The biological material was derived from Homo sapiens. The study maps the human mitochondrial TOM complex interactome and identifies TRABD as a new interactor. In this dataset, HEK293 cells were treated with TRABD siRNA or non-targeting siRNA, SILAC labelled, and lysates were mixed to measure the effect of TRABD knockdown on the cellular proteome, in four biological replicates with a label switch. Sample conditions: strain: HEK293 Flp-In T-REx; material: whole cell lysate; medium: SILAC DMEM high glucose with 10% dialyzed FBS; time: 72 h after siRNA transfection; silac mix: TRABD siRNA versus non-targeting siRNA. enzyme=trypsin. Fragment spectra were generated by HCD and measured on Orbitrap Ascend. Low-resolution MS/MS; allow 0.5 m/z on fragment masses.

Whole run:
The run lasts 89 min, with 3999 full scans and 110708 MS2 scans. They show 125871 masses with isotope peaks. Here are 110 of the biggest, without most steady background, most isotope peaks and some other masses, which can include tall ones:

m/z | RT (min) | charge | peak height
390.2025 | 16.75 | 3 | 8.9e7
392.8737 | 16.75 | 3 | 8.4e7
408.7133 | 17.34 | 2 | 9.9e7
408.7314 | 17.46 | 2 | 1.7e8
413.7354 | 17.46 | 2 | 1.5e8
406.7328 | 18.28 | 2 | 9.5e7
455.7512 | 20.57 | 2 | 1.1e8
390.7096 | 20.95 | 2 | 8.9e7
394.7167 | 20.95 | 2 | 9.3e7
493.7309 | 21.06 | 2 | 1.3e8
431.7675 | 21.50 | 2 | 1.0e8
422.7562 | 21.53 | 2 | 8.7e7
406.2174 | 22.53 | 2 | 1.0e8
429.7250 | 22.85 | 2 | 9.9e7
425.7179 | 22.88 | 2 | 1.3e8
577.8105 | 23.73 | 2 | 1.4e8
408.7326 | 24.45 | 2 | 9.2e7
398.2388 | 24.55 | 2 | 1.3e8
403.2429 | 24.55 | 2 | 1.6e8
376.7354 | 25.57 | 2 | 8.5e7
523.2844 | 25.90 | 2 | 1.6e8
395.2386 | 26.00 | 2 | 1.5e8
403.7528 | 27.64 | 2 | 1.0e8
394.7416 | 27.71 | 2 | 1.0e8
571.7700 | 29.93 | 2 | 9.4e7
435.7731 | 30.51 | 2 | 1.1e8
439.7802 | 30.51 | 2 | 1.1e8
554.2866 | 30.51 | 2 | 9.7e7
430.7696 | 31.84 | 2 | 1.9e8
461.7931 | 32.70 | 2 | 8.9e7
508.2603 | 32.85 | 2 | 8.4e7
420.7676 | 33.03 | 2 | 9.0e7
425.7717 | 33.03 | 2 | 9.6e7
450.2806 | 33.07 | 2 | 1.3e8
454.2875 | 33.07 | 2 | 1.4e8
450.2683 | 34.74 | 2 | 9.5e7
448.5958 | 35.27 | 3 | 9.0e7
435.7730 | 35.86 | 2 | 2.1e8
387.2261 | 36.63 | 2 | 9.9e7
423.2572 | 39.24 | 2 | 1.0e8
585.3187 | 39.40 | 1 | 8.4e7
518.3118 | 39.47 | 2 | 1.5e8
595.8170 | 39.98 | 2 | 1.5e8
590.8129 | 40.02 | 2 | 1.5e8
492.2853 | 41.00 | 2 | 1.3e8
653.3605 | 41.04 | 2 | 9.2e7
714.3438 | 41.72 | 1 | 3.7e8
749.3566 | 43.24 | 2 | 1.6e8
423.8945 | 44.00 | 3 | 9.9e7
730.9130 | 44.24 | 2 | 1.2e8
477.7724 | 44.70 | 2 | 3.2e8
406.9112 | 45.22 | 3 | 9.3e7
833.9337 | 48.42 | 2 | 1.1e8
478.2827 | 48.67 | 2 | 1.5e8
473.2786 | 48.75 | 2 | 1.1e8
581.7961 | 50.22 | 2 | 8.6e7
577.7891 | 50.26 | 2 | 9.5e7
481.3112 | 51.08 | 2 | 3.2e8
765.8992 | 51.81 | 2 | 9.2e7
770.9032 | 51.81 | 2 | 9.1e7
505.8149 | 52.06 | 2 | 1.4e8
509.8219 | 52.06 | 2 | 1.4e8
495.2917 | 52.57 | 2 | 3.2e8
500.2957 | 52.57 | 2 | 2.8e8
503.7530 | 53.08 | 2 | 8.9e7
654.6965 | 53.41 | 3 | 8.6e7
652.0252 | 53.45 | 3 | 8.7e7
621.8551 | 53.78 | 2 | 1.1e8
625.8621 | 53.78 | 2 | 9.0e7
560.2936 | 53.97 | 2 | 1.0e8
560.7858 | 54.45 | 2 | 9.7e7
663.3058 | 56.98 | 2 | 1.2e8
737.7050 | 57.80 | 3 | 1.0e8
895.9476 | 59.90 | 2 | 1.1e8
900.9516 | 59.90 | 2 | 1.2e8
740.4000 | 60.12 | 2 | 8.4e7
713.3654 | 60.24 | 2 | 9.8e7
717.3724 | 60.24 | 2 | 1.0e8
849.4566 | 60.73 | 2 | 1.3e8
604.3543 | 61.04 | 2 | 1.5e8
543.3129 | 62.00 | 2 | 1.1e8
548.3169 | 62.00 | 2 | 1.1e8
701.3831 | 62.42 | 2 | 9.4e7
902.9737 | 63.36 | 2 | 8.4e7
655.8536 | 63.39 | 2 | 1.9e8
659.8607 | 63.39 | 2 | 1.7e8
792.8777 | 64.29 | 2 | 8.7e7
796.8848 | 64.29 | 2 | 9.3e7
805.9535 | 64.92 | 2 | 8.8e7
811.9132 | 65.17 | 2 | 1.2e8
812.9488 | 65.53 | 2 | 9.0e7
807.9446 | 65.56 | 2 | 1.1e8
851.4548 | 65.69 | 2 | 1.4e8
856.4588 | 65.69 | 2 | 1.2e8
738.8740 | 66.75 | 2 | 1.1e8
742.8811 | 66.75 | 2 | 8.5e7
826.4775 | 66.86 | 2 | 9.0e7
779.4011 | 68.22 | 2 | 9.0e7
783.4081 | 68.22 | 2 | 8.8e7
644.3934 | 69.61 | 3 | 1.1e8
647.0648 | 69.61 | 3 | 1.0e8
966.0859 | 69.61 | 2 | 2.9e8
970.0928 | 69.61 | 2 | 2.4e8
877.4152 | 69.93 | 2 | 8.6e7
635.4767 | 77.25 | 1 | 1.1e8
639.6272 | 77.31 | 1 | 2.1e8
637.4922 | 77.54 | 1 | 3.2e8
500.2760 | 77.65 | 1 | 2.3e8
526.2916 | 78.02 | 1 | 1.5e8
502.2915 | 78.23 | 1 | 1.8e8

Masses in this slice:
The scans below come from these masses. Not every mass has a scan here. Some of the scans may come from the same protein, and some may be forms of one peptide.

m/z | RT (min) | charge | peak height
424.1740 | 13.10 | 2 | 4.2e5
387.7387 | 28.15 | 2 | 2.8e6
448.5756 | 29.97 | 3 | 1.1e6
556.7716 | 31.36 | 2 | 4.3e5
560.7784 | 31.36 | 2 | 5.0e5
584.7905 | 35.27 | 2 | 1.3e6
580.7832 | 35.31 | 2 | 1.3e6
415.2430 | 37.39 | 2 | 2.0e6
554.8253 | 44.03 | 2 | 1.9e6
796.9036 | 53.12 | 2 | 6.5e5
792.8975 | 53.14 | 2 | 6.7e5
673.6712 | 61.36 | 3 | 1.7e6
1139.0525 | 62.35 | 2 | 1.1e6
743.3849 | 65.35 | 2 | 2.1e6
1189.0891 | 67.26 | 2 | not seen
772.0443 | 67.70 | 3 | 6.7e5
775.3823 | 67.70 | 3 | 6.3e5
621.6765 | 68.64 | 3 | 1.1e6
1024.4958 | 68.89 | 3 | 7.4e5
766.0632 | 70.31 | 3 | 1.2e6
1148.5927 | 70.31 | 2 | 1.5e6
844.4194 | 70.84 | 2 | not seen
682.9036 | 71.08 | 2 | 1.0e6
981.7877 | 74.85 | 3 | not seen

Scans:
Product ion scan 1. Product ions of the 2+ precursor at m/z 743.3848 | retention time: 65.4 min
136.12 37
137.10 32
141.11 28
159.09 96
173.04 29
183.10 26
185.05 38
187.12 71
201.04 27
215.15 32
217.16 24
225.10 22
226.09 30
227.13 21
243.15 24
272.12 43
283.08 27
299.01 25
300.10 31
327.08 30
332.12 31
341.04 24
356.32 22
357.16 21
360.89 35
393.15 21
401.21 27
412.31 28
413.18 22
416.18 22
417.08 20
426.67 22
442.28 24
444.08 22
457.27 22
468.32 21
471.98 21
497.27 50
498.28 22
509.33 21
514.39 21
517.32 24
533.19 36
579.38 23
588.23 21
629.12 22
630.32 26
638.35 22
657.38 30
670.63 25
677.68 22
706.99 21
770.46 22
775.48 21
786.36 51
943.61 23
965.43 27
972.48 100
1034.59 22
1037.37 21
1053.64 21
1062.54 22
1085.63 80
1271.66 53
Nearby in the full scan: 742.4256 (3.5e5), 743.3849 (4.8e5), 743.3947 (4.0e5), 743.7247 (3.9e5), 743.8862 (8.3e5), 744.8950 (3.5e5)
Matched peaks: 159.09 = W immonium; 187.12 = a2; 215.15 = b2; 226.09 = y2; 327.08 = y3; 401.21 = b3; 497.27 = y5; 498.28 = y5 isotope; 514.39 = b4; 657.38 = y6; 786.36 = y7; 972.48 = y8; 1085.63 = y9; 1271.66 = y10
Call: TLWIWEC(cam)GITAK(+8), 99%

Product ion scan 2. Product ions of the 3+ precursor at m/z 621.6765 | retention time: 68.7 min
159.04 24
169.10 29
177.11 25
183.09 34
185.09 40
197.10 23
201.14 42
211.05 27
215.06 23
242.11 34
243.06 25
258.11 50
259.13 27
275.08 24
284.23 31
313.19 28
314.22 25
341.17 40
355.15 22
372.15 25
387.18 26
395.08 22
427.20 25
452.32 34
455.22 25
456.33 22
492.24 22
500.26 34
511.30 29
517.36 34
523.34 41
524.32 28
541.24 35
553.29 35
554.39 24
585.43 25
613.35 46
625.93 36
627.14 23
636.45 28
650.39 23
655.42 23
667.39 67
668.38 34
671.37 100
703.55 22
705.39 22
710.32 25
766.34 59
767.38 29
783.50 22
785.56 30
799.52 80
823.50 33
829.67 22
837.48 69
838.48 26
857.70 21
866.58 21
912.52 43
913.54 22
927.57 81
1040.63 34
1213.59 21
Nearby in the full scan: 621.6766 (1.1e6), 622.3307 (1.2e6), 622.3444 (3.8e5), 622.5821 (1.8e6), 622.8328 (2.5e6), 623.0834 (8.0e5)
Matched peaks: 159.04 = W immonium; 185.09 = y1; 258.11 = b2; 284.23 = y2; 387.18 = b3; 500.26 = b4; 511.30 = y4; 613.35 = b5; 625.93 = y10^2+; 671.37 = y5; 710.32 = b6; 799.52 = y6; 823.50 = b7; 927.57 = y7; 1040.63 = y8
Call: WAELLPLLQQC(cam)QVVR(+10), 99%

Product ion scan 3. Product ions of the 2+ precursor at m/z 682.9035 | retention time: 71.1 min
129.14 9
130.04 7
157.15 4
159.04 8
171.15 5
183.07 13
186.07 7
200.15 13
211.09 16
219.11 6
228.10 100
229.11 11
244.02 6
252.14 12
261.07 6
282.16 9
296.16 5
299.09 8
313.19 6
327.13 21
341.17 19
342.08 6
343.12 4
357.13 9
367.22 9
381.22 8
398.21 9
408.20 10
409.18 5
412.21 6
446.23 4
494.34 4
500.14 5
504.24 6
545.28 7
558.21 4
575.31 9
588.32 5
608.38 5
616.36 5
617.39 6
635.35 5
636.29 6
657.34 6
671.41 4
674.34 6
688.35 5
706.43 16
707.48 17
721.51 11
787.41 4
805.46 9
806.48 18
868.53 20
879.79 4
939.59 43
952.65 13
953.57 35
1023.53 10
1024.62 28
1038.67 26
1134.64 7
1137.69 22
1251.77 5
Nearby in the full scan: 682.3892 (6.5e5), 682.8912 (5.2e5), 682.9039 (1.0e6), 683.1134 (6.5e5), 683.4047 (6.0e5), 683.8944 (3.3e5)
Matched peaks: 200.15 = a2; 211.09 = b2-NH3; 228.10 = b2; 252.14 = y2; 299.09 = a3; 327.13 = b3; 398.21 = a4; 408.20 = b4-H2O; 494.34 = y4; 608.38 = y5; 616.36 = a6; 617.39 = y11-H2O^2+; 721.51 = y6; 868.53 = y7; 939.59 = y8; 1038.67 = y9; 1137.69 = y10; 1251.77 = y11
Call: LNVVAFLNELPK(+8), 99%

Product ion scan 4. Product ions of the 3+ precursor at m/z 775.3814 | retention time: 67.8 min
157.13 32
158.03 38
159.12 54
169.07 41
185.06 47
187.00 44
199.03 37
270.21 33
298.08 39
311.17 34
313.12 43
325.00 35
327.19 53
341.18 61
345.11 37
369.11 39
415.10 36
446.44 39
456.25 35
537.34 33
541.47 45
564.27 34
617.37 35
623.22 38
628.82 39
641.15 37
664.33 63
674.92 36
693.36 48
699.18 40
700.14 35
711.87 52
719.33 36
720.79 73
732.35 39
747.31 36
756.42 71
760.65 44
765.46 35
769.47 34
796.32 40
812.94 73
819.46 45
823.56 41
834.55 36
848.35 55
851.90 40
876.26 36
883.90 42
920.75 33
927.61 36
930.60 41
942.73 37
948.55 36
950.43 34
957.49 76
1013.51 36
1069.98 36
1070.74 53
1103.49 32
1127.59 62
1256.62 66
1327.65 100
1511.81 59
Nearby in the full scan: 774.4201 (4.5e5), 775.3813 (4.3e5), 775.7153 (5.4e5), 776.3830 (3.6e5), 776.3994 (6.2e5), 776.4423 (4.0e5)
Matched peaks: 158.03 = a2; 185.06 = y1; 628.82 = y11^2+; 664.33 = y12^2+; 720.79 = y13^2+; 756.42 = y14^2+; 769.47 = p-H2O^3+; 812.94 = y15^2+; 848.35 = y16^2+; 883.90 = y17^2+; 948.55 = y18^2+; 957.49 = y8; 1013.51 = y19^2+; 1069.98 = y21^2+; 1127.59 = y10; 1256.62 = y11; 1327.65 = y12; 1511.81 = y14
Call: NAGGEEAALALAEGLHC(cam)GSALFR(+10), 99%

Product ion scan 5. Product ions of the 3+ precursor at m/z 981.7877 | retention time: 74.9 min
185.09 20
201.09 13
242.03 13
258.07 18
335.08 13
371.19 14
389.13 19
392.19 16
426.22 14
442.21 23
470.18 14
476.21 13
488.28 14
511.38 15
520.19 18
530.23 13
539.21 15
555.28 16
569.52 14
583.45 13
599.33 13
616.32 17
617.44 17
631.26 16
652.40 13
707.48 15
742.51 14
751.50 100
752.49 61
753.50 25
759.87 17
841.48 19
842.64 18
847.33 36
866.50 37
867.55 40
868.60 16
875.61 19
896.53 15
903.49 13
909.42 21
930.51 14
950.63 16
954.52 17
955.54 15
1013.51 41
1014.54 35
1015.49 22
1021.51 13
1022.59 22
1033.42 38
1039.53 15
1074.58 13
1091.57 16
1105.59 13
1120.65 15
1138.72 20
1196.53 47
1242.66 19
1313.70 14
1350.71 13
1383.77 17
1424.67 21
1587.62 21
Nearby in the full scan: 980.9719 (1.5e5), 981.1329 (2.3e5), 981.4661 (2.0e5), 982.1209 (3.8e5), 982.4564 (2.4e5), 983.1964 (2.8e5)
Matched peaks: 426.22 = b4-NH3; 476.21 = y3; 539.21 = b5-NH3; 617.44 = b11-H2O^2+; 652.40 = b6-NH3; 847.33 = y12^2+; 903.49 = y13^2+ or b15^2+; 909.42 = b8-NH3; 1021.51 = b9-H2O; 1022.59 = b9-NH3; 1039.53 = b9; 1120.65 = b10-H2O; 1350.71 = y21-H2O^2+
Call: QPGC(cam)LLEQLVLYDIYWSEEME(cam)DR, 15%; else QPGC(cam)LLEQLVLYDIYWSEEMED(cam)R, 10%; else QPGC(cam)LLEQLVLYDIYWSEEM(cam)EDR, 10%
The peaks do not settle the modification site.

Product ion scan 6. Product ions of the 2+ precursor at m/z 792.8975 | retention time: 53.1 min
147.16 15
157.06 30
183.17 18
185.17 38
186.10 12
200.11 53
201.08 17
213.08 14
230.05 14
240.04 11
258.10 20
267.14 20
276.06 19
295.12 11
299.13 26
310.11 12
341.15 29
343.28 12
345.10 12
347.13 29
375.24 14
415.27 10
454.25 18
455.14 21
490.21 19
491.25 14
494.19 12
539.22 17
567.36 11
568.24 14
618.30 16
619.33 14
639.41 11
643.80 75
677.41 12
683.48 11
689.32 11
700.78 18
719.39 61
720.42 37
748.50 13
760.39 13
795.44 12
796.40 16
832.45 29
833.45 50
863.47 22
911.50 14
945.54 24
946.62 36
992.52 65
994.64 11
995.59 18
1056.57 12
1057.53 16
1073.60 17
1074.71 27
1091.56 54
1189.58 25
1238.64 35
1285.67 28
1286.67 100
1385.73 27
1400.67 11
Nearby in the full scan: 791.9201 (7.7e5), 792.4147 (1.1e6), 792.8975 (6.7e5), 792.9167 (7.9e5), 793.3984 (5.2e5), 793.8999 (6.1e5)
Matched peaks: 147.16 = y1; 183.17 = b2-NH3; 200.11 = b2; 347.13 = b3; 494.19 = b4; 677.41 = y7; 748.50 = y8; 863.47 = y9; 992.52 = y10; 995.59 = b9; 1073.60 = y11-H2O; 1091.56 = y11; 1238.64 = y12; 1385.73 = y13
Call: AQFFVEDASTASALK, 99%

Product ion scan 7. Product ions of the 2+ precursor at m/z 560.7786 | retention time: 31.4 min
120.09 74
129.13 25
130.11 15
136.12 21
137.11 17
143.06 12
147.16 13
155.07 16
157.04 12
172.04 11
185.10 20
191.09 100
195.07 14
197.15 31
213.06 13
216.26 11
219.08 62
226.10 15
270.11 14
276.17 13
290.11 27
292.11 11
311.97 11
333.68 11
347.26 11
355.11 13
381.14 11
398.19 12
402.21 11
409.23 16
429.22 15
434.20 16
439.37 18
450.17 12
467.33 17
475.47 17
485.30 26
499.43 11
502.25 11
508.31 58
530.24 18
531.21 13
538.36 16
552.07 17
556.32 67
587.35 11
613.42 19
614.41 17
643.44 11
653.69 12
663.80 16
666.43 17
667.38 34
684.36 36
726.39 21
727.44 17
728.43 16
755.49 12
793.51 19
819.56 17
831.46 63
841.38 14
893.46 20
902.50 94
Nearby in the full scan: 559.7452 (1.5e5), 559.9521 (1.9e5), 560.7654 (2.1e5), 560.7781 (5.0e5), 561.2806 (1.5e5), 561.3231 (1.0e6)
Matched peaks: 120.09 = F immonium; 155.07 = y1; 191.09 = a2; 219.08 = b2; 270.11 = y2; 290.11 = b3; 398.19 = y3; 409.23 = a4; 485.30 = y4; 552.07 = p-H2O^2+; 556.32 = y5; 667.38 = y6-NH3; 684.36 = y6; 831.46 = y7; 902.50 = y8
Call: AFAFQASQDK(+8), 99%

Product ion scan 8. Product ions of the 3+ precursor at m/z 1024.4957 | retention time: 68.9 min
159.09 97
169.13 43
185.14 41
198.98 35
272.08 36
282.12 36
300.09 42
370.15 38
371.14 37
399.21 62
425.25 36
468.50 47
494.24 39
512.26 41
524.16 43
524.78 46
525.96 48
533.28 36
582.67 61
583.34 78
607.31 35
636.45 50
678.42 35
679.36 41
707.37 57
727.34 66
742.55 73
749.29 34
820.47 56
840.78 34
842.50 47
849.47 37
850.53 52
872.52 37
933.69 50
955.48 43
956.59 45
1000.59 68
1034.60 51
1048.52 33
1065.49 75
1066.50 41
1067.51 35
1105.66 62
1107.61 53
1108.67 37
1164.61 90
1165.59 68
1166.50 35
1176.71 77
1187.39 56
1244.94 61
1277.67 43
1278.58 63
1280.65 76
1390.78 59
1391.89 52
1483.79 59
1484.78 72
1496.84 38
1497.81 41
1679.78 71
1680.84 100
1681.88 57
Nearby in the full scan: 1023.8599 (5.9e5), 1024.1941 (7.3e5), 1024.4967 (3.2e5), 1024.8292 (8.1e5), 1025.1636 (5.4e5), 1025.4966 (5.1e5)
Matched peaks: 159.09 = W immonium; 185.14 = y1; 399.21 = b3; 512.26 = b4; 583.34 = b5; 636.45 = y5; 707.37 = y6; 820.47 = y7; 933.69 = y8; 1000.59 = y19^2+; 1034.60 = y9; 1105.66 = y10; 1107.61 = y21^2+; 1176.71 = y11; 1187.39 = y22^2+; 1244.94 = y23^2+; 1280.65 = y24^2+
Call: VLWLADC(cam)DVSDSSC(cam)SSLAATLLANHSLR(+10), 99%

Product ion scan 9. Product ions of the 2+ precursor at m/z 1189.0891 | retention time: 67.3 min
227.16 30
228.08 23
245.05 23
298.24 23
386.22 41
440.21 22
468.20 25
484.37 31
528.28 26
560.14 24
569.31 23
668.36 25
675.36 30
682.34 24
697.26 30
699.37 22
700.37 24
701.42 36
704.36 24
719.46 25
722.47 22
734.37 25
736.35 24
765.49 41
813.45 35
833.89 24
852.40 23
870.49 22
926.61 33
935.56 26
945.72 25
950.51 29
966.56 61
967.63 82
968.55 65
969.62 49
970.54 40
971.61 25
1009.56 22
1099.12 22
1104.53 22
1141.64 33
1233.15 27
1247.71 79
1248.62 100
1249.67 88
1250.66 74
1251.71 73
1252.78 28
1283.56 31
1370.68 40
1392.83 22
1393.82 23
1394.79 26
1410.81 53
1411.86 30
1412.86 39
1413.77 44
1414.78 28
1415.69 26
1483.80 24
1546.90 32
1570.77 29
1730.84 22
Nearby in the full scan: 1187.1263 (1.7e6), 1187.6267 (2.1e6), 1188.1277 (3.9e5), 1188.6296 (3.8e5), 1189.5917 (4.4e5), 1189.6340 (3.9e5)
Matched peaks: 298.24 = y2; 484.37 = y4; 668.36 = y6; 765.49 = y7; 1141.64 = y10; 1283.56 = y12; 1370.68 = y13; 1483.80 = y14; 1570.77 = y15; 1730.84 = y16
Call: LQLEYC(cam)SLSAASC(cam)EPLASVLR(+10), 90%

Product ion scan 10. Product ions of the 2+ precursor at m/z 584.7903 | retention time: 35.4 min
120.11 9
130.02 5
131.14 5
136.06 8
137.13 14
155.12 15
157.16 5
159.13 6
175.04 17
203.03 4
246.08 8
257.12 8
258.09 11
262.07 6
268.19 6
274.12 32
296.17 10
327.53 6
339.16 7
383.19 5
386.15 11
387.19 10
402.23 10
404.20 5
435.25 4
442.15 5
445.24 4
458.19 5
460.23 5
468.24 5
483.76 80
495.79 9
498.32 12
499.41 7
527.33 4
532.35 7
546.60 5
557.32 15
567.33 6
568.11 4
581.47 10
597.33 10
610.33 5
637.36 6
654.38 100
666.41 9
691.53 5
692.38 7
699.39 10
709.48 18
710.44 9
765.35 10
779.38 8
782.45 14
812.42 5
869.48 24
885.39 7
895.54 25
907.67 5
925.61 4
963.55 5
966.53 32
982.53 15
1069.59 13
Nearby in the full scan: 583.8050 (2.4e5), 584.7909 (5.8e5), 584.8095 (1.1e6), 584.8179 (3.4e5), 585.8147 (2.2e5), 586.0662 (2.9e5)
Matched peaks: 137.13 = y1-H2O; 155.12 = y1; 175.04 = a2; 203.03 = b2; 268.19 = y2; 339.16 = y3; 435.25 = y7^2+; 442.15 = b4-H2O; 460.23 = b4; 468.24 = y4; 483.76 = y8^2+; 527.33 = y9^2+; 581.47 = y5; 691.53 = y6-H2O; 692.38 = y6-NH3; 709.48 = y6; 710.44 = y6 isotope; 812.42 = b7-H2O; 869.48 = y7; 966.53 = y8
Call: DSPC(cam)QLEALK(+8), 99%

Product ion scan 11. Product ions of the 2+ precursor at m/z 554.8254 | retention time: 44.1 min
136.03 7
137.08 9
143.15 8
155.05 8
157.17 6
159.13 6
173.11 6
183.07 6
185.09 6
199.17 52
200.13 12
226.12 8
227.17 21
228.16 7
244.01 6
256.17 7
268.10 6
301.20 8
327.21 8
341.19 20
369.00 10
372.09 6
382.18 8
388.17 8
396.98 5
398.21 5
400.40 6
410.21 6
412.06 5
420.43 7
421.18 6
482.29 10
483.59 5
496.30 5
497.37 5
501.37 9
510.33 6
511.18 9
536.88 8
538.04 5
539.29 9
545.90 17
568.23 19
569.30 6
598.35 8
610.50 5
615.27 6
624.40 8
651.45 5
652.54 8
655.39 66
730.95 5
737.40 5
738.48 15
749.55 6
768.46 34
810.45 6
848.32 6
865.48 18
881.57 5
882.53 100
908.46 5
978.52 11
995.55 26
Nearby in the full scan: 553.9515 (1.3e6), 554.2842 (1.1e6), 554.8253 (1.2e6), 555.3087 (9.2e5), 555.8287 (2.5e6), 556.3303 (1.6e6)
Matched peaks: 137.08 = y1-H2O; 155.05 = y1; 199.17 = a2; 227.17 = b2; 268.10 = y2; 341.19 = b3; 511.18 = y4; 545.90 = p-H2O^2+; 568.23 = y5; 569.30 = y5 isotope; 598.35 = b6; 655.39 = y6; 768.46 = y7; 865.48 = y8-NH3; 882.53 = y8; 978.52 = y9-NH3; 995.55 = y9
Call: ILNLSGNELK(+8), 99%

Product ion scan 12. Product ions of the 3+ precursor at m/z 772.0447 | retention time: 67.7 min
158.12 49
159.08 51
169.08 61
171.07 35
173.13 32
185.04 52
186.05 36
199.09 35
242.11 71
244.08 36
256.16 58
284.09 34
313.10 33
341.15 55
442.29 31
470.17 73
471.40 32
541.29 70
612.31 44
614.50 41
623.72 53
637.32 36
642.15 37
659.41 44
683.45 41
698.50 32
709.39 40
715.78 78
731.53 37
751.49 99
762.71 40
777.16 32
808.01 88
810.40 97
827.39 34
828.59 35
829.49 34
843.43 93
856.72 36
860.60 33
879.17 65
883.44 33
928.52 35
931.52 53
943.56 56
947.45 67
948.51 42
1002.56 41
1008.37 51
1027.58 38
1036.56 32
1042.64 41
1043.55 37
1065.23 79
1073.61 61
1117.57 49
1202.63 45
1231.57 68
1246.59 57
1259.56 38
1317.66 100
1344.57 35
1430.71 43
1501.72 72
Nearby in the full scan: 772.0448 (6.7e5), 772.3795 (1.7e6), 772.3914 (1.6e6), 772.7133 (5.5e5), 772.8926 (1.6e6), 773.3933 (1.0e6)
Compared with scan 4, this peptide measures about 10.01 Da lighter. Shifted by that mass, divided by the ion's charge: that scan's y8 to 947.45, y10 to 1117.57, y11 to 1246.59, y11^2+ to 623.72, y12 to 1317.66.
Matched peaks: 158.12 = a2; 623.72 = y11^2+; 659.41 = y12^2+; 715.78 = y13^2+; 751.49 = y14^2+; 808.01 = y15^2+; 810.40 = y7; 843.43 = y16^2+; 879.17 = y17^2+; 943.56 = y18^2+; 947.45 = y8; 948.51 = y8 isotope; 1008.37 = y19^2+; 1036.56 = y20^2+; 1065.23 = y21^2+; 1117.57 = y10; 1246.59 = y11; 1317.66 = y12; 1430.71 = y13; 1501.72 = y14
Call: NAGGEEAALALAEGLHC(cam)GSALFR, 99%

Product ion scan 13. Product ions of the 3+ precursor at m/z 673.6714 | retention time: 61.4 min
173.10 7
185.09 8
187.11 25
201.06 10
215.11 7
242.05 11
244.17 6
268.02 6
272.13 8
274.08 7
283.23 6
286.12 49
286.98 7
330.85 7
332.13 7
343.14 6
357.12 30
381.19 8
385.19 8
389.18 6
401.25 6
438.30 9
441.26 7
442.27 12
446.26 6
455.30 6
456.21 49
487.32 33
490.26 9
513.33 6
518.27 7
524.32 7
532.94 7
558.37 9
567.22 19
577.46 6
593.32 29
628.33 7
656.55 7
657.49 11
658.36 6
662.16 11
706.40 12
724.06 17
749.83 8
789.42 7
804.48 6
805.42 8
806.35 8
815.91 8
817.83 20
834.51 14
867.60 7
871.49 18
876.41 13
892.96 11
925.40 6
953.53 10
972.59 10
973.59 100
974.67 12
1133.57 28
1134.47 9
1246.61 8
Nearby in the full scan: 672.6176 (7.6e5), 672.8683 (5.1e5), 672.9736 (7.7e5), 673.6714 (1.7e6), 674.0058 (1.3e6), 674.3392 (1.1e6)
Matched peaks: 185.09 = y1; 272.13 = y2; 286.12 = b3; 357.12 = a4; 385.19 = b4; 438.30 = y4-H2O; 442.27 = b5; 456.21 = y4; 487.32 = y9^2+; 558.37 = y10-H2O^2+; 567.22 = y10^2+; 593.32 = y5; 657.49 = b13^2+; 706.40 = y6; 724.06 = y13^2+; 789.42 = y14^2+; 817.83 = y15^2+; 867.60 = y16^2+; 876.41 = y8; 925.40 = y17^2+; 953.53 = y18^2+; 973.59 = y9; 974.67 = y9 isotope; 1133.57 = y10; 1134.47 = y10 isotope; 1246.61 = y11
Call: LGDVGMAELC(cam)PGLLHPSSR(+10), 99%

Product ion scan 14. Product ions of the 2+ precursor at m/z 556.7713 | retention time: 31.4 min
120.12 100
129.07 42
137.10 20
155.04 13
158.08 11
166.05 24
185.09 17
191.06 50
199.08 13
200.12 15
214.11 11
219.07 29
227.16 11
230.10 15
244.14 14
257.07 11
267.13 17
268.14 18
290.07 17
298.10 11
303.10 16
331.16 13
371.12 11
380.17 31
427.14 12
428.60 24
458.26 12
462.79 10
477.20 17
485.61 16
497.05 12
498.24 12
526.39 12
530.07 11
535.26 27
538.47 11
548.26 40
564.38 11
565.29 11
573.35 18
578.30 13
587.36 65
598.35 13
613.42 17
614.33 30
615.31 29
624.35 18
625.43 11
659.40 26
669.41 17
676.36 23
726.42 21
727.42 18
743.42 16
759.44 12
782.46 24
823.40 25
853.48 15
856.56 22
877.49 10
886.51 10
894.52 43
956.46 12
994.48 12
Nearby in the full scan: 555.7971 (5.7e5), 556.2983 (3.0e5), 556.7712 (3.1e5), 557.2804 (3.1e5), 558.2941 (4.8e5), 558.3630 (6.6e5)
Compared with scan 7, this peptide measures about 8.01 Da lighter. The peaks in common include that scan's b2 and b3. Shifted by that mass: scan 7's y4 to 477.20, y5 to 548.26, y6 to 676.36, y7 to 823.40, y8 to 894.52.
Matched peaks: 120.12 = F immonium; 129.07 = y1-H2O; 191.06 = a2; 219.07 = b2; 244.14 = y2-H2O; 290.07 = b3; 477.20 = y4; 548.26 = y5; 565.29 = b5; 676.36 = y6; 823.40 = y7; 894.52 = y8
Call: AFAFQASQDK, 99%

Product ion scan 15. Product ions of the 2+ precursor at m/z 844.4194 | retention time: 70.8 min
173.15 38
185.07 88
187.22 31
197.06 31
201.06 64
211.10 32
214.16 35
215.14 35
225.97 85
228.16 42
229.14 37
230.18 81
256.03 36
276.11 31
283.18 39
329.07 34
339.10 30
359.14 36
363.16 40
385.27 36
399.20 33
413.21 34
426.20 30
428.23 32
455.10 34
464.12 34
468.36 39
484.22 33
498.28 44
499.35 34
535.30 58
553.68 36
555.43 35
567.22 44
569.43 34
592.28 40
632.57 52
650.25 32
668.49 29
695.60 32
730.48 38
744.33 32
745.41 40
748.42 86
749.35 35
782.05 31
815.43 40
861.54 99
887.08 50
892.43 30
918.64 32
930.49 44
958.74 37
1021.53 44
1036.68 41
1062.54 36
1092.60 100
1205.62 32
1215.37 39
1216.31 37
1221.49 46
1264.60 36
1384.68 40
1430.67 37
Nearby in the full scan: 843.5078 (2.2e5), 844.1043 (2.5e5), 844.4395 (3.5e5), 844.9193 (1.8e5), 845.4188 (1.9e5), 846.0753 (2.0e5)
Matched peaks: 173.15 = b2; 185.07 = y1; 256.03 = y2; 385.27 = y3; 745.41 = y6; 892.43 = y7; 1021.53 = y8; 1092.60 = y9; 1205.62 = y10
Call: TAFYLAEFFVNEAR(+10), 90%

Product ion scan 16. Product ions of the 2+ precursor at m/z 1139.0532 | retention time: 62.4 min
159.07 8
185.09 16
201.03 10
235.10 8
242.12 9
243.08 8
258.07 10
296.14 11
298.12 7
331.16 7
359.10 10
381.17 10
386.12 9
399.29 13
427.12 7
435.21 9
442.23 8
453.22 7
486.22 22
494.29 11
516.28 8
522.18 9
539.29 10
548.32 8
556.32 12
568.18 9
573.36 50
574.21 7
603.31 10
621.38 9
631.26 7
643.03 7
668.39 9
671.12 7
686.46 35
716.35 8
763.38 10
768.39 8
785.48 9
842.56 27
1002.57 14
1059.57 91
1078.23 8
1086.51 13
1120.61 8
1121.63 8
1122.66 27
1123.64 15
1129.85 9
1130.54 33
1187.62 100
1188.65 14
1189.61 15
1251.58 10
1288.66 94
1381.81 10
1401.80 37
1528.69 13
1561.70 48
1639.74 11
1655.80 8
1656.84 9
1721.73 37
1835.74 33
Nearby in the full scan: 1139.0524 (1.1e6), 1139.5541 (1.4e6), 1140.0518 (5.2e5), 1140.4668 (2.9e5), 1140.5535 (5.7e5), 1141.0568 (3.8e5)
Matched peaks: 185.09 = y1; 201.03 = b2; 296.14 = b3-H2O; 298.12 = y2; 381.17 = y3-H2O; 399.29 = y3; 442.23 = b4; 486.22 = y4; 539.29 = b5-NH3; 556.32 = b5; 573.36 = y5; 574.21 = y5 isotope; 668.39 = y6-H2O; 686.46 = y6; 716.35 = b6; 768.39 = y7-NH3; 785.48 = y7; 842.56 = y8; 1002.57 = y9; 1059.57 = y10; 1129.85 = p-H2O^2+; 1187.62 = y12; 1188.65 = y12 isotope; 1288.66 = y13; 1401.80 = y14; 1561.70 = y15; 1721.73 = y16; 1835.74 = y17
Call: LSLQNC(cam)C(cam)LTGAGC(cam)GVLSSTLR(+10), 99%

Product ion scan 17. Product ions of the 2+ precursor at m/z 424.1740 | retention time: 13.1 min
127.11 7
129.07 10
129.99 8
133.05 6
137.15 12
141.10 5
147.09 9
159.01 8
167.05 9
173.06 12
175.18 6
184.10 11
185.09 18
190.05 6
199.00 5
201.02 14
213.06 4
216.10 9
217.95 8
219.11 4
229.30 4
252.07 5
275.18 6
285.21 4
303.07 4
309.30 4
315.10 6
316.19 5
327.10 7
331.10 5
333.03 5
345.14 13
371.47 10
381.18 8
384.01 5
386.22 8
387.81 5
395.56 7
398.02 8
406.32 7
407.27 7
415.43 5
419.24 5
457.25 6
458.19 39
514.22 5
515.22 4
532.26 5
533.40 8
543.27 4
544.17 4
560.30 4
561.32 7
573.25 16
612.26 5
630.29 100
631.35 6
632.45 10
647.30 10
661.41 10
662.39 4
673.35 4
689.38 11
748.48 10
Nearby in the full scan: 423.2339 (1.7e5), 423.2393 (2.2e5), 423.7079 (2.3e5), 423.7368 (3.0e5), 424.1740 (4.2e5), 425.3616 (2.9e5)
Matched peaks: 167.05 = y1-H2O; 185.09 = y1; 190.05 = a2; 201.02 = b2-NH3; 217.95 = b2; 275.18 = b3; 327.10 = y2-H2O; 345.14 = y2; 458.19 = y3; 573.25 = y4; 612.26 = y5-H2O; 630.29 = y5; 631.35 = y5 isotope
Call: GC(cam)GDLC(cam)R(+10), 99%

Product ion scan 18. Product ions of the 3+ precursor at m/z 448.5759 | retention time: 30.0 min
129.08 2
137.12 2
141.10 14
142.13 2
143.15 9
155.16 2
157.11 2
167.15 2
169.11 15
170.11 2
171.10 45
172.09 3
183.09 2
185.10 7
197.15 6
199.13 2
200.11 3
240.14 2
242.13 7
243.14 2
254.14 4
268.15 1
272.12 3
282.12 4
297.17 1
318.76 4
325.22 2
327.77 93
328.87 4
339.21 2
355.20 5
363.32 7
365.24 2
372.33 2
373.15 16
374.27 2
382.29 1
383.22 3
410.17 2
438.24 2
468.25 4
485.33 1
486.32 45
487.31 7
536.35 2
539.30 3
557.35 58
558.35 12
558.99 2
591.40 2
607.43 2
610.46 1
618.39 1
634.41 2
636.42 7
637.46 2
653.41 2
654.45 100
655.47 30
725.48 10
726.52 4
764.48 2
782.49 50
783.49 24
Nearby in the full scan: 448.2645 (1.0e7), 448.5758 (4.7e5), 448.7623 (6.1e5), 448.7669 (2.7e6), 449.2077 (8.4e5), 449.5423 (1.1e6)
Matched peaks: 137.12 = y1-H2O; 200.11 = a2; 254.14 = y2; 373.15 = y11^3+ or y7^2+; 383.22 = b4-NH3; 536.35 = y5; 558.99 = y11^2+
Call: NLDGISHAPNAVK(+8), 70%

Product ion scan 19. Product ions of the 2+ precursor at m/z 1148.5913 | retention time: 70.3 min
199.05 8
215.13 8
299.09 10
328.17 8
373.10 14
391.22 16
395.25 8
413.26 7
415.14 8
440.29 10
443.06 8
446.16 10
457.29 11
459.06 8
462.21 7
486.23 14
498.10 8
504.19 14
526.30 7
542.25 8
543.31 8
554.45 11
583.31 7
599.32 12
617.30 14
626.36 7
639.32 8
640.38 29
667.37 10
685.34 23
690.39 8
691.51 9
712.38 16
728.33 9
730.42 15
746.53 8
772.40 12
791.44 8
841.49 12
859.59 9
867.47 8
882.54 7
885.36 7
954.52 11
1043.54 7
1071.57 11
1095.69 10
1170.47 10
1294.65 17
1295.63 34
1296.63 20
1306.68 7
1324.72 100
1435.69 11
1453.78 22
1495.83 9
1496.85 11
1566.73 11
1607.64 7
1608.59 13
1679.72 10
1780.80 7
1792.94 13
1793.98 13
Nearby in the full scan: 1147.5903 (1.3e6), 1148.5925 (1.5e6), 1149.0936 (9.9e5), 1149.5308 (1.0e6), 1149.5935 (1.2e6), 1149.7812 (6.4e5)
Matched peaks: 199.05 = a2; 440.29 = y3; 599.32 = b5-H2O; 617.30 = b5; 640.38 = y5; 712.38 = b6-H2O; 730.42 = b6; 882.54 = y7; 954.52 = b8-H2O; 1306.68 = y11-H2O; 1324.72 = y11; 1435.69 = y12-H2O; 1453.78 = y12; 1566.73 = y13
Call: LLC(cam)ETLLEPGC(cam)QLESLWVK(+8), 99%

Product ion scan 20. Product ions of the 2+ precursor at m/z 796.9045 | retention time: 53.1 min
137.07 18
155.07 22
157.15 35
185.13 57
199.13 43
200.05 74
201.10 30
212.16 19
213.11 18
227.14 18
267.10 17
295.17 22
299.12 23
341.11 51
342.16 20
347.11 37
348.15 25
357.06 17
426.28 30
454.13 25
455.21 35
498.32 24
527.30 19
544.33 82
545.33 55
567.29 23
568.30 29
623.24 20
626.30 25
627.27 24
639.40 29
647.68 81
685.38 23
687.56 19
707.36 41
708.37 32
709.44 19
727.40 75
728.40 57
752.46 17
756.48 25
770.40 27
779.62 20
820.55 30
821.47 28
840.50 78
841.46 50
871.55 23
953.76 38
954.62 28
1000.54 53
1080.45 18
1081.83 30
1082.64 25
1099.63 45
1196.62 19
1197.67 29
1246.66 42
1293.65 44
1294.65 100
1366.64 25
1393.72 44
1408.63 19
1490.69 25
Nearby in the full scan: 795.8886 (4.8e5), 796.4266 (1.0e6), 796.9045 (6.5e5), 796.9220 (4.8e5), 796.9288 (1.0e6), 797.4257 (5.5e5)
Against scan 6, this peptide measures about 8.01 Da heavier. Shared peaks include scan 6's b2 and b3. Moved by the same mass: that scan's y1 to 155.07, y7 to 685.38, y8 to 756.48, y9 to 871.55, y10 to 1000.54.
Matched peaks: 137.07 = y1-H2O; 155.07 = y1; 200.05 = b2; 347.11 = b3; 426.28 = y4; 685.38 = y7; 752.46 = y14-H2O^2+; 756.48 = y8; 871.55 = y9; 1000.54 = y10; 1099.63 = y11; 1246.66 = y12; 1393.72 = y13
Call: AQFFVEDASTASALK(+8), 99%

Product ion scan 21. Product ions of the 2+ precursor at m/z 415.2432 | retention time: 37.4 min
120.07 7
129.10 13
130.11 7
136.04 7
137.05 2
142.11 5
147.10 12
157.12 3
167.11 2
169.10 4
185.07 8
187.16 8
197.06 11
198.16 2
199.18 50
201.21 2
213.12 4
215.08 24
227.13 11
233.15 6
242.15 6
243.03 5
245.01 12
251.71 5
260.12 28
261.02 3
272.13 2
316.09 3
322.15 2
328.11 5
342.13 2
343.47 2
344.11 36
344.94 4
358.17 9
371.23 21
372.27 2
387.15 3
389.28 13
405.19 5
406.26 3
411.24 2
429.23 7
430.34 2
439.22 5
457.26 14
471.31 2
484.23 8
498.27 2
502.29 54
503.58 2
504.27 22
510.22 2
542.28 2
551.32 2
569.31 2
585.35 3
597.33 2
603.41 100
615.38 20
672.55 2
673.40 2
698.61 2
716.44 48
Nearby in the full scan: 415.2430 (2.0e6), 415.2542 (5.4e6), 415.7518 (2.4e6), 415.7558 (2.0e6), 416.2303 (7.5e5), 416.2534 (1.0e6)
Matched peaks: 136.04 = Y immonium; 167.11 = y1-H2O; 185.07 = y1; 187.16 = a2; 197.06 = b2-H2O; 215.08 = b2; 242.15 = y2; 405.19 = y3; 484.23 = y4-H2O; 502.29 = y4; 597.33 = y5-H2O; 615.38 = y5; 716.44 = y6
Call: ITIPYGR(+10), 99%

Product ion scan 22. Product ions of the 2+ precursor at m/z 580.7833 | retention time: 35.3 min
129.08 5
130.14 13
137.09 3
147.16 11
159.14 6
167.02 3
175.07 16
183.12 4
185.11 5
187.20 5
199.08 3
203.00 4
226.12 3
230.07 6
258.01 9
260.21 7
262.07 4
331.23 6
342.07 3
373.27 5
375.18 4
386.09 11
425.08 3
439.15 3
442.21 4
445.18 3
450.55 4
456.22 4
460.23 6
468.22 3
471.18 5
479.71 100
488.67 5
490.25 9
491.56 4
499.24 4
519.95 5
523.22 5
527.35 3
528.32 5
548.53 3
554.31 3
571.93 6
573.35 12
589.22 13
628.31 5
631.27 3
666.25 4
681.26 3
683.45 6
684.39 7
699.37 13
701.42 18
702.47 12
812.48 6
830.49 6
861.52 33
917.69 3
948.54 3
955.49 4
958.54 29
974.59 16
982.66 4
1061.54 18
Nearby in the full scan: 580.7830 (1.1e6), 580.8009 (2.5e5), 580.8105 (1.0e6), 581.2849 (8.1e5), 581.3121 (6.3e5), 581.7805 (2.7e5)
Compared with scan 10, this peptide measures about 8.01 Da lighter. Shared peaks include that scan's b2. Shifted by that mass: that scan's y1 to 147.16, y2 to 260.21, y3 to 331.23, y5 to 573.35, y6 to 701.42.
Matched peaks: 129.08 = y1-H2O; 130.14 = y1-NH3; 147.16 = y1; 175.07 = a2; 185.11 = b2-H2O; 203.00 = b2; 260.21 = y2; 331.23 = y3; 479.71 = y8^2+; 573.35 = y5; 701.42 = y6; 830.49 = b7; 861.52 = y7; 958.54 = y8
Call: DSPC(cam)QLEALK, 99%

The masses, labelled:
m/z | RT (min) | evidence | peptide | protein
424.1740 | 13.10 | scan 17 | GC(cam)GDLC(cam)R(+10) | RNH1
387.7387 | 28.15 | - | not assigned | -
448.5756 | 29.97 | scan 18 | NLDGISHAPNAVK(+8) (uncertain) | GGH, if the peptide is right
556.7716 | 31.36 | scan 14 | AFAFQASQDK | MKRN2
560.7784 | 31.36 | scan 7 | AFAFQASQDK(+8) | MKRN2
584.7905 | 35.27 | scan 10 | DSPC(cam)QLEALK(+8) | RNH1
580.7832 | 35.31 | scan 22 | DSPC(cam)QLEALK | RNH1
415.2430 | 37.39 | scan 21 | ITIPYGR(+10) | NXF1
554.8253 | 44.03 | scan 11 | ILNLSGNELK(+8) | NXF1
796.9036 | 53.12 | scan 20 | AQFFVEDASTASALK(+8) | NXF1
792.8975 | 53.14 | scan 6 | AQFFVEDASTASALK | NXF1
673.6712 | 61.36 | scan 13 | LGDVGMAELC(cam)PGLLHPSSR(+10) | RNH1
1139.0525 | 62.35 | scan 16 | LSLQNC(cam)C(cam)LTGAGC(cam)GVLSSTLR(+10) | RNH1
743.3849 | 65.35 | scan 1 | TLWIWEC(cam)GITAK(+8) | RNH1
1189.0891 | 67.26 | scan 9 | LQLEYC(cam)SLSAASC(cam)EPLASVLR(+10) | RNH1
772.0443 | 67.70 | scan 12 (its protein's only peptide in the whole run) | NAGGEEAALALAEGLHC(cam)GSALFR | DOHH (rests on one peptide)
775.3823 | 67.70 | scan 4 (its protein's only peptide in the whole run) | NAGGEEAALALAEGLHC(cam)GSALFR(+10) | DOHH (rests on one peptide)
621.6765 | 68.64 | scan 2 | WAELLPLLQQC(cam)QVVR(+10) | RNH1
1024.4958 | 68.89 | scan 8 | VLWLADC(cam)DVSDSSC(cam)SSLAATLLANHSLR(+10) | RNH1
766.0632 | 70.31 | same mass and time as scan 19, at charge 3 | LLC(cam)ETLLEPGC(cam)QLESLWVK(+8) | RNH1
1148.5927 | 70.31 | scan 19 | LLC(cam)ETLLEPGC(cam)QLESLWVK(+8) | RNH1
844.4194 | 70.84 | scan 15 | TAFYLAEFFVNEAR(+10) | GGH
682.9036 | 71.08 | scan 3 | LNVVAFLNELPK(+8) | NXF1
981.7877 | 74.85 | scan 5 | QPGC(cam)LLEQLVLYDIYWSEEME(cam)DR (only a guess) | RNH1, if the peptide is right

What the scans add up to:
- Scans 1, 2, 8, 9, 10, 13, 16, 17, 19 and 22: 9 peptides of Ribonuclease inhibitor (RNH1, P13489). These scans cover residues 20-34, 90-110, 147-167, 196-205, 239-257, 260-278, 303-321 and 374-401 of its 461 residues. Scan 5 may belong here too.
- Scans 3, 6, 11, 20 and 21: 4 peptides of Nuclear RNA export factor 1 (NXF1, Q9UBU9). These scans cover residues 122-128, 159-173, 295-304 and 460-471 of its 619 residues.